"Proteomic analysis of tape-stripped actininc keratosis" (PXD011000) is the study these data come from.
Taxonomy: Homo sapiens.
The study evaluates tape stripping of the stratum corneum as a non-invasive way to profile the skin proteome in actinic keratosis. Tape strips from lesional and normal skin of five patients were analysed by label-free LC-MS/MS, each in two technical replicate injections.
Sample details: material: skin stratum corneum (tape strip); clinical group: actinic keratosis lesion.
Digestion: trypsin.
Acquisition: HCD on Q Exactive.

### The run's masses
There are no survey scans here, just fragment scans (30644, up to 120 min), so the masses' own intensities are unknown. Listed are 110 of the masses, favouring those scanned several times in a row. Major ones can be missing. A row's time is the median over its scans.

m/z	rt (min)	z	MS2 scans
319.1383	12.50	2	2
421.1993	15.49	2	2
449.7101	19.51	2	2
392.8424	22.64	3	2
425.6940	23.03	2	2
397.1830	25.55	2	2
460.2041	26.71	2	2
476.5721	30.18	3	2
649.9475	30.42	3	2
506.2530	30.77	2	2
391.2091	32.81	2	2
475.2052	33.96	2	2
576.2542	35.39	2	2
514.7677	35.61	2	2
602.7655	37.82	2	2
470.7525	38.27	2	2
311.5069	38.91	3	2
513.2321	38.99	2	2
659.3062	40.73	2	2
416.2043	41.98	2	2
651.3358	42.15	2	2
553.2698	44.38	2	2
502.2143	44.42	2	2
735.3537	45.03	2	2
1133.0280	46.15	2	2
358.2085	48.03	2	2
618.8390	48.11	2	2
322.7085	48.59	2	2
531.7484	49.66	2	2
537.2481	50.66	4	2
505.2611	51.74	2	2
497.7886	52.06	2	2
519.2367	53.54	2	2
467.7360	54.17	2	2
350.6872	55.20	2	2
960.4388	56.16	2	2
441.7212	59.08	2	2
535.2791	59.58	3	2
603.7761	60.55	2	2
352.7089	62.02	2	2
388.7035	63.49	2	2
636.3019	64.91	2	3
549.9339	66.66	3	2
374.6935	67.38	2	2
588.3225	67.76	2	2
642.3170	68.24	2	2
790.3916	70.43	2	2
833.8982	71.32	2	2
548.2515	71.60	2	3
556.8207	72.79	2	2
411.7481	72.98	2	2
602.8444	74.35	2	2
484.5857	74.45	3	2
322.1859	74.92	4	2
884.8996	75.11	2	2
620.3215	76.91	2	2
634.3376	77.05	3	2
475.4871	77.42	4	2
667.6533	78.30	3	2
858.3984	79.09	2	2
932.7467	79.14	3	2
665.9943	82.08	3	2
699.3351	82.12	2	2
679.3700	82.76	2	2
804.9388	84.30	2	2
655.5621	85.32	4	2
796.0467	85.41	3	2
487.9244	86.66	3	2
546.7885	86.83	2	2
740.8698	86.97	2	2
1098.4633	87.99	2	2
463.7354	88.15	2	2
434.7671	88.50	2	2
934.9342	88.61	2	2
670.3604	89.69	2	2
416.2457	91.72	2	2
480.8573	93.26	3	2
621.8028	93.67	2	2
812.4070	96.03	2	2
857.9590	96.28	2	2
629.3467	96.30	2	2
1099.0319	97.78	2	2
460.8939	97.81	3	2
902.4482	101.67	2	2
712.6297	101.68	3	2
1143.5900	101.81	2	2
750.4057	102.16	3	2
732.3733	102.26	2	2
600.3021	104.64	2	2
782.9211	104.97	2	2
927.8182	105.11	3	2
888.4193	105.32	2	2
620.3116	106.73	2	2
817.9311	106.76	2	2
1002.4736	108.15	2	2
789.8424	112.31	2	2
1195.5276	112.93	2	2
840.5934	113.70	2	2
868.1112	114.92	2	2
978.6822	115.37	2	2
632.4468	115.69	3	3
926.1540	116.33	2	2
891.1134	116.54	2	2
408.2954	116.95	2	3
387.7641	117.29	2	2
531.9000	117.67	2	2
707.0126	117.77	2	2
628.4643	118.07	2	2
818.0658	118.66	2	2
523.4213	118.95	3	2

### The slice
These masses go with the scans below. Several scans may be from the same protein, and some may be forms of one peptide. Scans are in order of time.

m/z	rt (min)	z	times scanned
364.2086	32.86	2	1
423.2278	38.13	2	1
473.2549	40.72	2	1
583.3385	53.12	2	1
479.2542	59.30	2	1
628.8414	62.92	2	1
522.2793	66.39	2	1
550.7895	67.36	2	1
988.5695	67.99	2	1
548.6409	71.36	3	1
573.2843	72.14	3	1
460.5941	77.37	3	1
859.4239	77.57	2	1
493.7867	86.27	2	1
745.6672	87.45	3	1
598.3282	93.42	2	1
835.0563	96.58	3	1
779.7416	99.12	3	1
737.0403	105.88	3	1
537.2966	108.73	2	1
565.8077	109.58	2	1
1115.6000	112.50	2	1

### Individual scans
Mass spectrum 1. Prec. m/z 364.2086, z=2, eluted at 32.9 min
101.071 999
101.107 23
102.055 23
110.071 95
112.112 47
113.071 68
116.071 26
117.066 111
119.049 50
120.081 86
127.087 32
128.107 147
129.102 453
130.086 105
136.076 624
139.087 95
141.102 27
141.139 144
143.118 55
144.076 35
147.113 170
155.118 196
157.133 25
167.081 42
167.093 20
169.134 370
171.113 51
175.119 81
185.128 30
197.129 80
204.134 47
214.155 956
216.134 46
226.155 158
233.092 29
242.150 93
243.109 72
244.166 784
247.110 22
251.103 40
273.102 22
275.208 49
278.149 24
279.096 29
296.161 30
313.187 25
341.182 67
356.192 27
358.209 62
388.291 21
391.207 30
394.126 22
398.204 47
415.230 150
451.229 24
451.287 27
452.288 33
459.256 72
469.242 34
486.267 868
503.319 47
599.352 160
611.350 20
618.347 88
Peak labels:
  147.11 y_1 +K
  244.17 y_2 +P
  358.21 y_3 +N
  415.23 y_4 +G
  486.27 y_5 +A
  599.35 y_6 +L
  242.15 b_2 +[Carbamidomethyl]-AL
  313.19 b_3 +A
  129.10 y_1-H2O
  130.09 y_1-NH3
  226.16 y_2-H2O
  341.18 y_3-NH3
  398.20 y_4-NH3
  469.24 y_5-NH3
  101.07 a_1
  214.16 a_2
  157.13 int(LA-CO)
  185.13 int(LA)
  243.11 int(AGN)
  356.19 int(LAGN)
  101.11 immonium K
Call: [Carbamidomethyl]-ALAGNPK
Estimated confidence: good

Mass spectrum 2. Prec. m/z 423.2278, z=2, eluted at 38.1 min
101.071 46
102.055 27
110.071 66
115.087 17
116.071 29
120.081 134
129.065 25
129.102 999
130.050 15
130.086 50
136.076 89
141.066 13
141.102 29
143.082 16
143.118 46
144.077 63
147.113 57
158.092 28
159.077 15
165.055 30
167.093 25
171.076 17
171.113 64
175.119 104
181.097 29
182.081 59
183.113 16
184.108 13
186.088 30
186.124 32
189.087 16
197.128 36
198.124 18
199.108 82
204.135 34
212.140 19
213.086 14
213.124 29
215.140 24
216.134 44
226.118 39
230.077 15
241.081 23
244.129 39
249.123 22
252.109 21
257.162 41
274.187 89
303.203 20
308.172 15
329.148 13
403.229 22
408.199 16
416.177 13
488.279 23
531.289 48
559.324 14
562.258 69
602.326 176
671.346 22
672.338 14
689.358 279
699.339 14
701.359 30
Peak labels:
  175.12 y_1 +R
  274.19 y_2 +V
  403.23 y_3 +E
  531.29 y_4 +Q
  602.33 y_5 +A
  689.36 y_6 +S
  244.13 b_2 +[Carbamidomethyl]-VS
  158.09 y_1-NH3
  257.16 y_2-NH3
  672.34 y_6-NH3
  226.12 b_2-H2O
  129.10 a_1
  216.13 a_2
  141.07 int(SA-H2O)
  159.08 int(SA)
  329.15 int(AQE)
  416.18 int(SAQE)
  101.07 immonium Q
  102.06 immonium E
Call: [Carbamidomethyl]-VSAQEVR
Estimated confidence: good

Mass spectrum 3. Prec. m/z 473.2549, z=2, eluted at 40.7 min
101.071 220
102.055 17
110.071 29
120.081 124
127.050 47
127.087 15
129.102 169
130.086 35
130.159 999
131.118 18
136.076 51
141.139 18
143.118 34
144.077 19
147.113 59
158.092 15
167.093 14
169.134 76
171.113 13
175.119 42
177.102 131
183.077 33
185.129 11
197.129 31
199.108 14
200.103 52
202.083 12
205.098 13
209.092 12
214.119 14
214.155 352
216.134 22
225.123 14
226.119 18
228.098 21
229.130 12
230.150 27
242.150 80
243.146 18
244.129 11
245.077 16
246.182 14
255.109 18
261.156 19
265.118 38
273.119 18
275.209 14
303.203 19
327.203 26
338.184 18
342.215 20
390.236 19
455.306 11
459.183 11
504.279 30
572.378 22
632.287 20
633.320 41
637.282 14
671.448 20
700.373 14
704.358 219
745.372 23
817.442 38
Peak labels:
  147.11 y_1 +K
  246.18 y_2 +V
  303.20 y_3 +G
  390.24 y_4 +S
  504.28 y_5 +N
  633.32 y_6 +E
  704.36 y_7 +A
  817.44 y_8 +L
  242.15 b_2 +[Carbamidomethyl]-AL
  129.10 y_1-H2O
  130.09 y_1-NH3
  244.13 y_5-NH3++
  101.07 a_1
  214.16 a_2
  102.06 immonium E
Call: [Carbamidomethyl]-ALAENSGVK
Estimated confidence: good

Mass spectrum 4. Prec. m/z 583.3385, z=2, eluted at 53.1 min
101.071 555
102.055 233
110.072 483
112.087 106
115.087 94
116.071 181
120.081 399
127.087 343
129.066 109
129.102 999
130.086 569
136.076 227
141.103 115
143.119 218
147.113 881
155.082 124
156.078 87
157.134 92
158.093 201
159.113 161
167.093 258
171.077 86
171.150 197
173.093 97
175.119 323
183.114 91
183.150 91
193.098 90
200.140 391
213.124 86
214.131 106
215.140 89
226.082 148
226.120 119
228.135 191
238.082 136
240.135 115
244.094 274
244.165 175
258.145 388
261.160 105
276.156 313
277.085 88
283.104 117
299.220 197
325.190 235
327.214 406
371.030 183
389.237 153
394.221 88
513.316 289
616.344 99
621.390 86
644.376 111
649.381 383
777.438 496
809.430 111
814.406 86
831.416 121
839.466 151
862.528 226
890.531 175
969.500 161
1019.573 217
Peak labels:
  147.11 y_1 +K
  276.16 y_2 +E
  389.24 y_3 +I
  839.47 y_7
  214.13 b_1 +[Carbamidomethyl]-R
  327.21 b_2 +L
  261.16 b_4++ +PP
  649.38 b_5 +Q
  325.19 b_5++
  777.44 b_6 +Q
  890.53 b_7 +I
  1019.57 b_8 +E
  129.10 y_1-H2O
  130.09 y_1-NH3
  258.15 y_2-H2O
  299.22 a_2
  862.53 a_7
  101.07 immonium Q
  102.06 immonium E
  112.09 immonium R-NH3
Call: [Carbamidomethyl]-RLPPQQIEK
Estimated confidence: good

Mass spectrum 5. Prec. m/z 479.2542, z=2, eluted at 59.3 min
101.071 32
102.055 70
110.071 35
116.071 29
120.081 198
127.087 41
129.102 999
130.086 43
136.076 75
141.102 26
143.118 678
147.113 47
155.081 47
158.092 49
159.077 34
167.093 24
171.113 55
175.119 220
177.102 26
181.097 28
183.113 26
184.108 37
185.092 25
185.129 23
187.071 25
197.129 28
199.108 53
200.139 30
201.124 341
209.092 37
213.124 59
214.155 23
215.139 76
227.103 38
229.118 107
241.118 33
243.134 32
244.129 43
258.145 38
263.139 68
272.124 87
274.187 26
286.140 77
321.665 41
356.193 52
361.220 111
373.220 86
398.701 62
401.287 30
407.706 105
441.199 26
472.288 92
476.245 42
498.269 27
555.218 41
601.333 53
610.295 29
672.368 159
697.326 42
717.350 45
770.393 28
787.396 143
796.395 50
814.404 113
Peak labels:
  175.12 y_1 +R
  373.22 y_3 +PT
  472.29 y_4 +V
  601.33 y_5 +E
  672.37 y_6 +A
  787.40 y_7 +D
  171.11 b_1 +[Carbamidomethyl]-L
  286.14 b_2 +D
  158.09 y_1-NH3
  356.19 y_3-NH3
  143.12 a_1
  258.15 a_2
  102.06 immonium E
Call: [Carbamidomethyl]-LDAEVPTR
Estimated confidence: good

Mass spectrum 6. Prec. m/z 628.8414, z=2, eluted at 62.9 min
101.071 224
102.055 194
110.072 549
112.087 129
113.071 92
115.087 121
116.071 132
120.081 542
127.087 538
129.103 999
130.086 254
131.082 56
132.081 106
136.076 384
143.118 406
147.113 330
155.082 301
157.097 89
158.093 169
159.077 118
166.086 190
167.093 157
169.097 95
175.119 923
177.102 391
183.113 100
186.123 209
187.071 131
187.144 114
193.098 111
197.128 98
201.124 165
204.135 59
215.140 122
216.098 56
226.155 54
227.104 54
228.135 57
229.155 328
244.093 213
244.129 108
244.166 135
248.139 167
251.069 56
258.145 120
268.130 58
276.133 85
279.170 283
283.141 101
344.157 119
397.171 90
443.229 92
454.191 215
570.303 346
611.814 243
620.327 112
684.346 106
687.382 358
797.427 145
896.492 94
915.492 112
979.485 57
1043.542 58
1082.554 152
Peak labels:
  175.12 y_1 +R
  687.38 y_6
  915.49 y_8 +LD
  1043.54 y_9 +Q
  570.30 b_4
  684.35 b_5 +N
  797.43 b_6 +I
  896.49 b_7 +V
  1082.55 b_9 +GE
  158.09 y_1-NH3
  344.16 y_3-NH3
  443.23 y_4-NH3
  620.33 p-NH3++
  101.07 immonium Q
  102.06 immonium E
  112.09 immonium R-NH3
Call: [Carbamidomethyl]-RQLDNIVGER
Estimated confidence: fair

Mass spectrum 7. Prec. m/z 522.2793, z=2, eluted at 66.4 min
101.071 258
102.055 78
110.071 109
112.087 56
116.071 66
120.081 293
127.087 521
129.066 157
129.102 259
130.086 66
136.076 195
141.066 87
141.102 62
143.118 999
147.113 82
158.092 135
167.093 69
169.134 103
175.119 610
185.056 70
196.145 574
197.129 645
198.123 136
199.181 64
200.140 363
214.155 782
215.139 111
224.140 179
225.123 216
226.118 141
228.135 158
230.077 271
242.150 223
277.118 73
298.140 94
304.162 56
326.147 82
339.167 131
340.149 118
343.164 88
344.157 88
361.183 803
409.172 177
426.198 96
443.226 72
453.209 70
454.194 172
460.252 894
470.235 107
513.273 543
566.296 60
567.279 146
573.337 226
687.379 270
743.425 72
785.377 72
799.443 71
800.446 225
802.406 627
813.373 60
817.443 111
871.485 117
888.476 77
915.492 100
Peak labels:
  175.12 y_1 +R
  304.16 y_2 +E
  361.18 y_3 +G
  460.25 y_4 +V
  573.34 y_5 +I
  687.38 y_6 +N
  802.41 y_7 +D
  915.49 y_8 +L
  242.15 b_2 +QL
  158.09 y_1-NH3
  344.16 y_3-NH3
  443.23 y_4-NH3
  785.38 y_7-NH3
  224.14 b_2-H2O
  225.12 b_2-NH3
  339.17 b_3-H2O
  340.15 b_3-NH3
  453.21 b_4-H2O
  454.19 b_4-NH3
  566.30 b_5-H2O
  567.28 b_5-NH3
  101.07 a_1
  214.16 a_2
  513.27 p-H2O++
  200.14 int(NI-CO)
  228.14 int(NI)
  230.08 int(DN)
  343.16 int(LDN)
  102.06 immonium E
  112.09 immonium R-NH3
Call: QLDNIVGER
Estimated confidence: firm

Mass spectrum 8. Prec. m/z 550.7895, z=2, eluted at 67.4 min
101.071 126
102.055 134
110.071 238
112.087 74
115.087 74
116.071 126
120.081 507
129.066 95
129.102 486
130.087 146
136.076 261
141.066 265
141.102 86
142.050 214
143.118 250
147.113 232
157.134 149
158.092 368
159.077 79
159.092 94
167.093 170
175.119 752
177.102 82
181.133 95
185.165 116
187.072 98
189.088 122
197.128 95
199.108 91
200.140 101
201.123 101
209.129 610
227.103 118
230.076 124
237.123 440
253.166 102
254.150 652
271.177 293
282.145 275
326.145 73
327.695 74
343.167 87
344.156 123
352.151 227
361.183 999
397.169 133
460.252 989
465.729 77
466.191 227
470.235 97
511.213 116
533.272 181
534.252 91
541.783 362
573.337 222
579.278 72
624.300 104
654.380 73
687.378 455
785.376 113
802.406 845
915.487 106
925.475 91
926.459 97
Against scan 7, this peptide measures about 57.02 Da heavier. Shared peaks include scan 7's y_1, y_3, y_4, y_5, y_6, y_7 and y_8.
Peak labels:
  175.12 y_1 +R
  361.18 y_3 +GE
  460.25 y_4 +V
  573.34 y_5 +I
  687.38 y_6 +N
  802.41 y_7 +D
  915.49 y_8 +L
  926.46 b_8
  344.16 y_3-NH3
  785.38 y_7-NH3
  282.15 b_2-NH3
  397.17 b_3-NH3
  511.21 b_4-NH3
  624.30 b_5-NH3
  158.09 a_1
  271.18 a_2
  541.78 p-H2O++
  159.08 int(GE-CO)
  187.07 int(GE)
  230.08 int(DN)
  101.07 immonium Q
  102.06 immonium E
  112.09 immonium R-NH3
Call: [Carbamidomethyl]-QLDNIVGER
Estimated confidence: tentative

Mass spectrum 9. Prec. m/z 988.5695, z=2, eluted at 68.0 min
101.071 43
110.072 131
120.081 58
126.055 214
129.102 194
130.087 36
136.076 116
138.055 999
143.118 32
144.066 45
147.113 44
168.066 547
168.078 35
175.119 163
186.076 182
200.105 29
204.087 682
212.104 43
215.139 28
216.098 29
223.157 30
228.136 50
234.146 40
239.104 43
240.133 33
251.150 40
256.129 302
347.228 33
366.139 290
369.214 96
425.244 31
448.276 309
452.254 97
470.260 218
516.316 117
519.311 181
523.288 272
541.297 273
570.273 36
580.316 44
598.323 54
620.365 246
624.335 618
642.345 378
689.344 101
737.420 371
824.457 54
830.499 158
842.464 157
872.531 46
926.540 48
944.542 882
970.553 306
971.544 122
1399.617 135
Peak labels: no ion series assigned
Call: no reliable match

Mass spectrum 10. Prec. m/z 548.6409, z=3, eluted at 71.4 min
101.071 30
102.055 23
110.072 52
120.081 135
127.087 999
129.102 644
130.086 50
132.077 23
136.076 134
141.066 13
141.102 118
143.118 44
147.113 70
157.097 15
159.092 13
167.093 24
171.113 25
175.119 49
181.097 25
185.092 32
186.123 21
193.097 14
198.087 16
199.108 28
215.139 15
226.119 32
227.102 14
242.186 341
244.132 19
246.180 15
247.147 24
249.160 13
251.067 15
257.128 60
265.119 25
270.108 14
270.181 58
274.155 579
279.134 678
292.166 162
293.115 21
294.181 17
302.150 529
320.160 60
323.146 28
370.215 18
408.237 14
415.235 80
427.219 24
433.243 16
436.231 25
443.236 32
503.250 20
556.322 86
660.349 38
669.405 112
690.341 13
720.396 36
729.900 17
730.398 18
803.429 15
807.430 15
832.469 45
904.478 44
Peak labels:
  147.11 y_1 +K
  246.18 y_2 +V
  720.40 y_6
  807.43 y_7 +S
  904.48 y_8 +P
  729.90 y_13++
  186.12 b_1 +[Carbamidomethyl]-K
  249.16 b_4++ +PTL
  129.10 y_1-H2O
  130.09 y_1-NH3
  102.06 immonium E
  120.08 immonium F
  730.40 y_13++ isotope
Call: [Carbamidomethyl]-KPTLDKPSPETFVK
Estimated confidence: speculative

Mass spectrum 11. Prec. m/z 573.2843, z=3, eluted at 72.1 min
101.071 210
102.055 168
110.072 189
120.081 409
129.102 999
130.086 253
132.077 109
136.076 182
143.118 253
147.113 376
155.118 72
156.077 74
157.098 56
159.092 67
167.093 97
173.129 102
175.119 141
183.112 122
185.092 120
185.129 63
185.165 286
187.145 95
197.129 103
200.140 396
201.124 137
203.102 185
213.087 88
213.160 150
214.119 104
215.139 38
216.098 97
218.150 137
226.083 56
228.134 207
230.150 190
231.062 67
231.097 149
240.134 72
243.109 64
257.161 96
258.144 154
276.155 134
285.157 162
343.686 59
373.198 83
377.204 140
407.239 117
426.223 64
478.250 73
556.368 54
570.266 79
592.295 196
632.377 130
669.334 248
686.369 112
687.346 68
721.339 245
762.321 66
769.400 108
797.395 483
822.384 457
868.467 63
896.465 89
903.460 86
Peak labels:
  147.11 y_1 +K
  276.16 y_2 +E
  377.20 y_3 +T
  478.25 y_4 +T
  592.30 y_5 +N
  721.34 y_6 +E
  822.38 y_7 +T
  157.10 b_1 +[Carbamidomethyl]-V
  407.24 b_3 +LH
  669.33 b_5 +FD
  797.40 b_6 +Q
  896.47 b_7 +V
  130.09 y_1-NH3
  258.14 y_2-H2O
  129.10 a_1
  769.40 a_6
  868.47 a_7
  173.13 int(VT-CO)
  183.11 int(VT-H2O)
  185.09 int(TT-H2O)
  200.14 int(QV-CO)
  201.12 int(VT)
  203.10 int(TT)
  213.09 int(TE-H2O)
  216.10 int(NT)
  228.13 int(QV)
  231.10 int(TE)
  101.07 immonium Q
  102.06 immonium E
  110.07 immonium H
  120.08 immonium F
Call: [Carbamidomethyl]-VLHFDQVTENTTEK
Estimated confidence: tentative
Not ruled out: VLH[Carbamidomethyl]FDQVTENTTEK [speculative]
Localization is not certain.

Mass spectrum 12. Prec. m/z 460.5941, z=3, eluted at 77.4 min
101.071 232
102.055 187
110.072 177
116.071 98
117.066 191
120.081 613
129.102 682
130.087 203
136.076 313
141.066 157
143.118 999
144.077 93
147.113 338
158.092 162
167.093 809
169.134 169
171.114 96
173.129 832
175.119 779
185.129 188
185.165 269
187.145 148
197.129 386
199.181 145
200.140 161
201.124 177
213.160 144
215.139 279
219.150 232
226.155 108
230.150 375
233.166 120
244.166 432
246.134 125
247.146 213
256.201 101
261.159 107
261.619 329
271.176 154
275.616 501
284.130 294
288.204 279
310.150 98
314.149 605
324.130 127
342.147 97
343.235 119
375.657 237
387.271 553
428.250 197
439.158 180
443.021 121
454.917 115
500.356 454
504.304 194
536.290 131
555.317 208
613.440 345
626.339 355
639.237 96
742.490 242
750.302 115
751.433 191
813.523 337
Peak labels:
  175.12 y_1 +R
  288.20 y_2 +L
  387.27 y_3 +V
  500.36 y_4 +I
  613.44 y_5 +L
  813.52 y_7 +AE
  504.30 y_8++ +H[Carbamidomethyl]
  626.34 y_10++ +DE
  284.13 b_4++
  158.09 y_1-NH3
  271.18 y_2-NH3
  275.62 b_4-NH3++
  750.30 b_6-NH3
  375.66 b_6-NH3++
  454.92 p-NH3+++
  439.16 int(DEH[Carbamidomethyl])
  102.06 immonium E
  110.07 immonium H
Call: KDEH[Carbamidomethyl]AELIVLR
Estimated confidence: fair

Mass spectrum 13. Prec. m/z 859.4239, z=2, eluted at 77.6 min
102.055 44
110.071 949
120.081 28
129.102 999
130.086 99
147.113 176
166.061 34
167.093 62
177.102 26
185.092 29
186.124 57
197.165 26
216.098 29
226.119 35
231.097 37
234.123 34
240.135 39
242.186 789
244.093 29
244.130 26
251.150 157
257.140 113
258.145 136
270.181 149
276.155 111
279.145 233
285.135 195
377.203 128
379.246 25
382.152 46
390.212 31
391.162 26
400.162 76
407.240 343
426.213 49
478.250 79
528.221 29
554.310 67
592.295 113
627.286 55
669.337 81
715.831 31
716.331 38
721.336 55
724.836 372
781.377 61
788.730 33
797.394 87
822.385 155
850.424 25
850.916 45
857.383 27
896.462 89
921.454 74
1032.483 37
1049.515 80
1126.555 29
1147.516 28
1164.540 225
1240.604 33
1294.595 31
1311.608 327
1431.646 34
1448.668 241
Peak labels:
  147.11 y_1 +K
  276.16 y_2 +E
  377.20 y_3 +T
  478.25 y_4 +T
  592.30 y_5 +N
  721.34 y_6 +E
  822.39 y_7 +T
  921.45 y_8 +V
  1049.52 y_9 +Q
  1164.54 y_10 +D
  1311.61 y_11 +F
  1448.67 y_12 +H
  724.84 y_12++
  781.38 y_13++ +L
  270.18 b_2 +[Carbamidomethyl]-VL
  407.24 b_3 +H
  554.31 b_4 +F
  669.34 b_5 +D
  797.39 b_6 +Q
  896.46 b_7 +V
  1126.56 b_9 +TE
  1240.60 b_10 +N
  130.09 y_1-NH3
  258.15 y_2-H2O
  1032.48 y_9-NH3
  1147.52 y_10-NH3
  1431.65 y_12-NH3
  715.83 y_12-H2O++
  129.10 a_1
  242.19 a_2
  379.25 a_3
  850.42 p-H2O++
  850.92 p-NH3++
  216.10 int(NT)
  231.10 int(TE)
  244.09 int(DQ)
  251.15 int(LH)
  257.14 int(HF-CO)
  285.14 int(HF)
  391.16 int(FDQ)
  400.16 int(HFD)
  528.22 int(HFDQ)
  102.06 immonium E
  110.07 immonium H
  120.08 immonium F
  716.33 y_12-H2O++ isotope
Call: [Carbamidomethyl]-VLHFDQVTENTTEK
Estimated confidence: good

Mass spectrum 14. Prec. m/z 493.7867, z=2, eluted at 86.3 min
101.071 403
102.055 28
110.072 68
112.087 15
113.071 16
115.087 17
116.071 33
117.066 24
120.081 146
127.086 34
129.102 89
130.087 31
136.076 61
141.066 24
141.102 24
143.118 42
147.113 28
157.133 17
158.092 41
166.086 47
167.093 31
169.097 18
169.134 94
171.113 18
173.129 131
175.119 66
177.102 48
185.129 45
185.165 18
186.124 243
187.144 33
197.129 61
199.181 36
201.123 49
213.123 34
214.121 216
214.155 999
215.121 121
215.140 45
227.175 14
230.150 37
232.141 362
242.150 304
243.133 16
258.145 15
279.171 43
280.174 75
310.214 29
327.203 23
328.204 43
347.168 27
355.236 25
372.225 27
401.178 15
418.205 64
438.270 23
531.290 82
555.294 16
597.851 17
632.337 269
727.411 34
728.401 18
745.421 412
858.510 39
Peak labels:
  175.12 y_1 +R
  232.14 y_2 +G
  347.17 y_3 +D
  418.21 y_4 +A
  531.29 y_5 +L
  632.34 y_6 +T
  745.42 y_7 +L
  858.51 y_8 +L
  242.15 b_2 +[Carbamidomethyl]-AL
  355.24 b_3 +L
  158.09 y_1-NH3
  401.18 y_4-NH3
  727.41 y_7-H2O
  728.40 y_7-NH3
  438.27 b_4-H2O
  101.07 a_1
  214.16 a_2
  157.13 int(LA-CO)
  185.13 int(LA)
  187.14 int(LT-CO)
  197.13 int(LT-H2O)
  199.18 int(LL-CO)
  215.14 int(LT)
  227.18 int(LL)
  112.09 immonium R-NH3
Call: [Carbamidomethyl]-ALLTLADGR
Estimated confidence: fair

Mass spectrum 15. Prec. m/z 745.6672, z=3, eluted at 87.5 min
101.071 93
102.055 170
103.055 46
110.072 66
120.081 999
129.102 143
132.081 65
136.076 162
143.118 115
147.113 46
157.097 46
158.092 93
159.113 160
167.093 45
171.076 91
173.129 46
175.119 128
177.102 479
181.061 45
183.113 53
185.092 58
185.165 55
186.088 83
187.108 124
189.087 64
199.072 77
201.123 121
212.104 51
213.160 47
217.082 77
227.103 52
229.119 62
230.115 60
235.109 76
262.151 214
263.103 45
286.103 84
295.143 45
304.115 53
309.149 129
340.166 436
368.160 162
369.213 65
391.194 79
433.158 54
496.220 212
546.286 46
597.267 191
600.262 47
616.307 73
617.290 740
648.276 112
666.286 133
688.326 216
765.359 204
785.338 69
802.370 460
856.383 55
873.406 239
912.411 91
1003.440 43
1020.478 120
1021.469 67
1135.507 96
Peak labels:
  175.12 y_1 +R
  262.15 y_2 +S
  391.19 y_3 +E
  617.29 y_5 +PE
  309.15 y_5++
  688.33 y_6 +A
  802.37 y_7 +N
  873.41 y_8 +A
  1020.48 y_9 +F
  1135.51 y_10 +D
  368.16 b_2 +[Carbamidomethyl]-FY
  496.22 b_3 +Q
  597.27 b_4 +T
  912.41 b_7 +SVE
  158.09 y_1-NH3
  600.26 y_5-NH3
  785.34 y_7-NH3
  856.38 y_8-NH3
  1003.44 y_9-NH3
  666.29 b_5-H2O
  765.36 b_6-H2O
  177.10 a_1
  340.17 a_2
  159.11 int(SV-CO)
  171.08 int(TS-H2O)
  186.09 int(AN)
  187.11 int(SV)
  189.09 int(TS)
  199.07 int(ES-H2O)
  201.12 int(VE-CO)
  212.10 int(QT-H2O)
  217.08 int(ES)
  227.10 int(PE)
  229.12 int(VE)
  230.12 int(QT)
  235.11 int(DF-CO)
  263.10 int(DF)
  286.10 int(STD-H2O)
  304.12 int(STD)
  433.16 int(ESTD)
  101.07 immonium Q
  102.06 immonium E
  120.08 immonium F
  136.08 immonium Y
Call: [Carbamidomethyl]-FYQTSVESTDFANAPEESR
Estimated confidence: fair

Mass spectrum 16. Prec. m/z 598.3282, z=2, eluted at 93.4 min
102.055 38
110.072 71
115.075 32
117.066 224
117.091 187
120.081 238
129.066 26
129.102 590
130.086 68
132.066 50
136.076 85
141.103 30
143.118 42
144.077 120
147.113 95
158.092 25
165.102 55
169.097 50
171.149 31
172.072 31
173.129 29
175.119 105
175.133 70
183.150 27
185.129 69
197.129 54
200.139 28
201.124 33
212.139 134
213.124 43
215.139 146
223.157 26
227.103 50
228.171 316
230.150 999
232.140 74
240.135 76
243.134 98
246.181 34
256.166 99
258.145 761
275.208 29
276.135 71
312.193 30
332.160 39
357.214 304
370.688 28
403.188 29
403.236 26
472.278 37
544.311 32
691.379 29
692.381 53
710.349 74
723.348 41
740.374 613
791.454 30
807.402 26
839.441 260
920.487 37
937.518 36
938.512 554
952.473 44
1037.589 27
Peak labels:
  175.12 y_1 +R
  740.37 y_6
  370.69 y_6++
  839.44 y_7 +V
  938.51 y_8 +V
  258.15 b_2 +[Carbamidomethyl]-SL
  357.21 b_3 +V
  158.09 y_1-NH3
  723.35 y_6-NH3
  240.14 b_2-H2O
  117.07 a_1
  230.15 a_2
  141.10 int(PA-CO)
  169.10 int(PA)
  197.13 int(VP)
  332.16 int(PAY)
  136.08 immonium Y
Call: [Carbamidomethyl]-SLVVPAYAYR
Estimated confidence: speculative

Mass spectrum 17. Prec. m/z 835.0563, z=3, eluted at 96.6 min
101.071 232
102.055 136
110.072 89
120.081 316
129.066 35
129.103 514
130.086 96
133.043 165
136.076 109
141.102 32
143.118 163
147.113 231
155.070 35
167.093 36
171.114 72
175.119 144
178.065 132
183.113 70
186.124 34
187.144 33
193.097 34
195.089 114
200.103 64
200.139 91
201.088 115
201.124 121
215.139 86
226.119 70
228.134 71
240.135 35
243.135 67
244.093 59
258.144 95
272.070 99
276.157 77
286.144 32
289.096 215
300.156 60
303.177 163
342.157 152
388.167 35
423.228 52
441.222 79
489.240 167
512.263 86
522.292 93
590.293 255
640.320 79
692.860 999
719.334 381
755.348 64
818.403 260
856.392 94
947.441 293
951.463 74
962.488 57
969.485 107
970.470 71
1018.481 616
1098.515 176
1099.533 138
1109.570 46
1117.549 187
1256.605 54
Peak labels:
  175.12 y_1 +R
  303.18 y_2 +Q
  489.24 y_4 +GE
  590.29 y_5 +T
  719.33 y_6 +E
  818.40 y_7 +V
  947.44 y_8 +E
  1018.48 y_9 +A
  1117.55 y_10 +V
  195.09 b_2 +GH
  342.16 b_3 +F
  441.22 b_4 +V
  512.26 b_5 +A
  640.32 b_6 +Q
  755.35 b_7 +D
  856.39 b_8 +T
  969.49 b_9 +L
  1098.52 b_10 +E
  1099.53 y_10-H2O
  951.46 b_9-H2O
  167.09 a_2
  143.12 int(VA-CO)
  171.11 int(VA)
  187.14 int(TL-CO)
  200.10 int(AQ)
  200.14 int(QV-CO)
  201.09 int(AE)
  215.14 int(TL)
  228.13 int(QV)
  243.14 int(LE)
  244.09 int(QD)
  289.10 int(C[Carbamidomethyl]Q)
  300.16 int(VAE)
  388.17 int(C[Carbamidomethyl]QV)
  101.07 immonium Q
  102.06 immonium E
  110.07 immonium H
  120.08 immonium F
  133.04 immonium C(cam)
Call: GHFVAQDTLEC[Carbamidomethyl]QVAEVETGEQR
Estimated confidence: firm

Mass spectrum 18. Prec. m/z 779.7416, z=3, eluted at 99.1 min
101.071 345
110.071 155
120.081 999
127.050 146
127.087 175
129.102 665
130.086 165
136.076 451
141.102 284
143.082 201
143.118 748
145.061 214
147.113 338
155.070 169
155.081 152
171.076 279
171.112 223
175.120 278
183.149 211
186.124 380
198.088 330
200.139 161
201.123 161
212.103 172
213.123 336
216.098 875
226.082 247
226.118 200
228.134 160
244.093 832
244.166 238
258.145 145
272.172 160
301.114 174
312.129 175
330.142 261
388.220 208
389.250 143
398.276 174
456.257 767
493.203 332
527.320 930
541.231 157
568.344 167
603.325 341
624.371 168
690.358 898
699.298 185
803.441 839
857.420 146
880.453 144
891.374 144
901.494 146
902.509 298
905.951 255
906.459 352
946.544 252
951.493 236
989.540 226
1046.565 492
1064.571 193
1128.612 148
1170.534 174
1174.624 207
Peak labels:
  175.12 y_1 +R
  272.17 y_2 +P
  456.26 y_4 +PS
  603.33 y_5 +F
  690.36 y_6 +S
  803.44 y_7 +I
  902.51 y_8 +V
  989.54 y_9 +S
  1046.57 y_10 +G
  1174.62 y_11 +Q
  857.42 y_16++
  905.95 y_17++ +P
  186.12 b_1 +[Carbamidomethyl]-K
  398.28 b_3 +LV
  527.32 b_4 +E
  624.37 b_5 +P
  946.54 b_8 +PPQ
  141.10 b_2-H2O++
  127.05 int(GS-H2O)
  145.06 int(GS)
  201.12 int(IS)
  226.12 int(PQ)
  101.07 immonium Q
  120.08 immonium F
  906.46 y_17++ isotope
Call: [Carbamidomethyl]-KLVEPPPQGC[Carbamidomethyl]QGSVISFPSPR
Estimated confidence: fair

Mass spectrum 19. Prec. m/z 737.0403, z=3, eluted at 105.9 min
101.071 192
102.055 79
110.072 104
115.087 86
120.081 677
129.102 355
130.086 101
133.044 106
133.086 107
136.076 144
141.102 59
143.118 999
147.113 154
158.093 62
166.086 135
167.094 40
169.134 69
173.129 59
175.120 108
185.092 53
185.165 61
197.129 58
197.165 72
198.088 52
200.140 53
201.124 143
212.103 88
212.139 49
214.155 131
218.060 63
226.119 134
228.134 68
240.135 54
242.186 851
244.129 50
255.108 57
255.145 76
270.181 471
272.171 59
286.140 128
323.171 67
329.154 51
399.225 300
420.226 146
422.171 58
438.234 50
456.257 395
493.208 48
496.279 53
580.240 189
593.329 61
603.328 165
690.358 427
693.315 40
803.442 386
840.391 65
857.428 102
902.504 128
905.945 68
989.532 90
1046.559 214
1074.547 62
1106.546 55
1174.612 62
Peak labels:
  175.12 y_1 +R
  272.17 y_2 +P
  456.26 y_4 +PS
  603.33 y_5 +F
  690.36 y_6 +S
  803.44 y_7 +I
  902.50 y_8 +V
  989.53 y_9 +S
  1046.56 y_10 +G
  1174.61 y_11 +Q
  857.43 y_16++
  905.95 y_17++ +P
  270.18 b_2 +[Carbamidomethyl]-LV
  399.23 b_3 +E
  496.28 b_4 +P
  593.33 b_5 +P
  158.09 y_1-NH3
  255.15 y_2-NH3
  143.12 a_1
  242.19 a_2
  173.13 int(IS-CO)
  185.09 int(PS)
  201.12 int(IS)
  218.06 int(GC[Carbamidomethyl])
  226.12 int(PQ)
  244.13 int(GSV)
  323.17 int(PPQ)
  420.23 int(PPPQ)
  101.07 immonium Q
  102.06 immonium E
  120.08 immonium F
  133.04 immonium C(cam)
Call: [Carbamidomethyl]-LVEPPPQGC[Carbamidomethyl]QGSVISFPSPR
Estimated confidence: fair

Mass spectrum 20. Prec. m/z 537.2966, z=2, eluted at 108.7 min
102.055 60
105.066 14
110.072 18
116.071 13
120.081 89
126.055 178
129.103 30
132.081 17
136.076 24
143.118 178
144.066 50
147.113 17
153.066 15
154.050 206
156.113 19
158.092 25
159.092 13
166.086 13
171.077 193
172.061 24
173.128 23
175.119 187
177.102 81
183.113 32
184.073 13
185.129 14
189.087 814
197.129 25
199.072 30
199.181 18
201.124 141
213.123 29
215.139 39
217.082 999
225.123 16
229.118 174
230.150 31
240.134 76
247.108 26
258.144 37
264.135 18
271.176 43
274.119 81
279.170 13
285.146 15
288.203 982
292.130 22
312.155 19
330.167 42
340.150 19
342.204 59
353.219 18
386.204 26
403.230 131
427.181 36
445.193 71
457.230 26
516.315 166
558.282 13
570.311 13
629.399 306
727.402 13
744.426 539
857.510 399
Peak labels:
  175.12 y_1 +R
  288.20 y_2 +I
  403.23 y_3 +D
  516.32 y_4 +L
  629.40 y_5 +L
  744.43 y_6 +D
  857.51 y_7 +I
  217.08 b_2 +SE
  330.17 b_3 +I
  445.19 b_4 +D
  558.28 b_5 +L
  158.09 y_1-NH3
  271.18 y_2-NH3
  386.20 y_3-NH3
  727.40 y_6-NH3
  199.07 b_2-H2O
  312.16 b_3-H2O
  427.18 b_4-H2O
  189.09 a_2
  201.12 int(ID-CO)
  229.12 int(ID)
  342.20 int(IDL)
  457.23 int(DLLD)
  102.06 immonium E
Call: SEIDLLDIR
Estimated confidence: firm

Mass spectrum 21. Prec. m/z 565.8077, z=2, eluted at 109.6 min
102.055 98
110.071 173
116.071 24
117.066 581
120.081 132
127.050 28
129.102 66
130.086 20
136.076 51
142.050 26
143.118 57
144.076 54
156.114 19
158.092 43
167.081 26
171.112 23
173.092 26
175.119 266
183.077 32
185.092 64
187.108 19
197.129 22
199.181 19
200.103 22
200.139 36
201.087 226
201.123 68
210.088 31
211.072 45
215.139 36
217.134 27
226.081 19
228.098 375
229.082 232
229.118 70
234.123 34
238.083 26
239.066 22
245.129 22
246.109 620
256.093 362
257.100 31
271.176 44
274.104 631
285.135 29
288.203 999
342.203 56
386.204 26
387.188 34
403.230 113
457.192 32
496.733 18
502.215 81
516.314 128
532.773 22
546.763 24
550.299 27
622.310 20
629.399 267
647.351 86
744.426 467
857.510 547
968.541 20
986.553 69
Relative to scan 20, this peptide measures about 57.02 Da heavier. Recurring here: that scan's y_1, y_2, y_3, y_4, y_5, y_6 and y_7. Shifted by that mass: scan 20's b_2 to 274.10, b_3 to 387.19, b_4 to 502.22.
Peak labels:
  175.12 y_1 +R
  288.20 y_2 +I
  403.23 y_3 +D
  516.31 y_4 +L
  629.40 y_5 +L
  744.43 y_6 +D
  857.51 y_7 +I
  986.55 y_8 +E
  274.10 b_2 +[Carbamidomethyl]-SE
  387.19 b_3 +I
  502.22 b_4 +D
  158.09 y_1-NH3
  271.18 y_2-NH3
  386.20 y_3-NH3
  968.54 y_8-H2O
  256.09 b_2-H2O
  117.07 a_1
  246.11 a_2
  201.12 int(ID-CO)
  229.12 int(ID)
  342.20 int(IDL)
  102.06 immonium E
Call: [Carbamidomethyl]-SEIDLLDIR
Estimated confidence: good

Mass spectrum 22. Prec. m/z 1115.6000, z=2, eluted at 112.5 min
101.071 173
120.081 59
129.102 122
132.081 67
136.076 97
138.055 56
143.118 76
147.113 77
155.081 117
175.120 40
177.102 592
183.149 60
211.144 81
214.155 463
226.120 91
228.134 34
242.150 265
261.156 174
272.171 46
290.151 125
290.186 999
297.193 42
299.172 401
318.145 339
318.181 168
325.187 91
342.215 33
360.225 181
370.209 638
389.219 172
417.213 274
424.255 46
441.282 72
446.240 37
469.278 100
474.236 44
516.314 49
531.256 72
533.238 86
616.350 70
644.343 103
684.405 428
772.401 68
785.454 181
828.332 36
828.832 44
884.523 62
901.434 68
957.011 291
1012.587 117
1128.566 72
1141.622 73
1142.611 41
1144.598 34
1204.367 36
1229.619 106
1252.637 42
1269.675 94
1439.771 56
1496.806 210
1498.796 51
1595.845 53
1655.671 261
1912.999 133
Peak labels:
  147.11 y_1 +K
  261.16 y_2 +N
  360.23 y_3 +V
  516.31 y_5 +GV
  684.41 y_7 +PA
  785.45 y_8 +T
  884.52 y_9 +V
  1012.59 y_11 +GA
  1141.62 y_12 +E
  1269.68 y_13 +Q
  1496.81 y_16 +GGI
  1913.00 y_20
  957.01 y_20++
  318.18 b_2 +[Carbamidomethyl]-FL
  129.10 y_1-H2O
  342.22 y_3-H2O
  441.28 y_4-H2O
  177.10 a_1
  290.19 a_2
  155.08 int(PG)
  183.15 int(LP-CO)
  211.14 int(LP)
  214.16 int(IQ-CO)
  226.12 int(PAG)
  228.13 int(GGI)
  242.15 int(IQ)
  299.17 int(GIQ)
  318.15 int(PGY)
  325.19 int(PAGV)
  370.21 int(GVVN)
  417.21 int(PGYV)
  424.26 int(PAGVV)
  474.24 int(PGYVG)
  531.26 int(PGYVGG)
  101.07 immonium Q
  120.08 immonium F
  136.08 immonium Y
Call: [Carbamidomethyl]-FLPGYVGGIQEGAVTPAGVVNK
Estimated confidence: fair

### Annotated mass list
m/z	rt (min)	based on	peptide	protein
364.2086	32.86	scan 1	[Carbamidomethyl]-ALAGNPK	SH3BGRL3 (or a close relative)
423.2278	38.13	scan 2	[Carbamidomethyl]-VSAQEVR	EZR
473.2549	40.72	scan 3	[Carbamidomethyl]-ALAENSGVK	CCT8
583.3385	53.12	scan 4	[Carbamidomethyl]-RLPPQQIEK	CAPZB
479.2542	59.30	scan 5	[Carbamidomethyl]-LDAEVPTR	PKP1
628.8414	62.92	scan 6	[Carbamidomethyl]-RQLDNIVGER (uncertain)	KRT6B (or a close relative), if the peptide is right
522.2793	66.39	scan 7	QLDNIVGER	KRT6B (or a close relative)
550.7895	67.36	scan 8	[Carbamidomethyl]-QLDNIVGER (uncertain)	KRT6B (or a close relative), if the peptide is right
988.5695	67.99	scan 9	unknown	-
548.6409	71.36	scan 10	[Carbamidomethyl]-KPTLDKPSPETFVK (only a guess)	HSD17B12, if the peptide is right
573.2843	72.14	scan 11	[Carbamidomethyl]-VLHFDQVTENTTEK (uncertain)	SERPINB4, if the peptide is right
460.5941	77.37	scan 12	KDEH[Carbamidomethyl]AELIVLR (uncertain)	NEU2, if the peptide is right
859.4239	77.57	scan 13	[Carbamidomethyl]-VLHFDQVTENTTEK	SERPINB4
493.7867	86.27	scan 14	[Carbamidomethyl]-ALLTLADGR (uncertain)	ANXA3, if the peptide is right
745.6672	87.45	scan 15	[Carbamidomethyl]-FYQTSVESTDFANAPEESR (uncertain)	SERPINB4, if the peptide is right
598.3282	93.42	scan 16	[Carbamidomethyl]-SLVVPAYAYR (only a guess)	NEU2, if the peptide is right
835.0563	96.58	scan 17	GHFVAQDTLEC[Carbamidomethyl]QVAEVETGEQR	NEU2
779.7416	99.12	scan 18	[Carbamidomethyl]-KLVEPPPQGC[Carbamidomethyl]QGSVISFPSPR (uncertain)	NEU2, if the peptide is right
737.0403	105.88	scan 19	[Carbamidomethyl]-LVEPPPQGC[Carbamidomethyl]QGSVISFPSPR (uncertain)	NEU2, if the peptide is right
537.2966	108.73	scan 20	SEIDLLDIR	ANXA3
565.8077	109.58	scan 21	[Carbamidomethyl]-SEIDLLDIR	ANXA3
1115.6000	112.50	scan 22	[Carbamidomethyl]-FLPGYVGGIQEGAVTPAGVVNK (uncertain)	DHCR7, if the peptide is right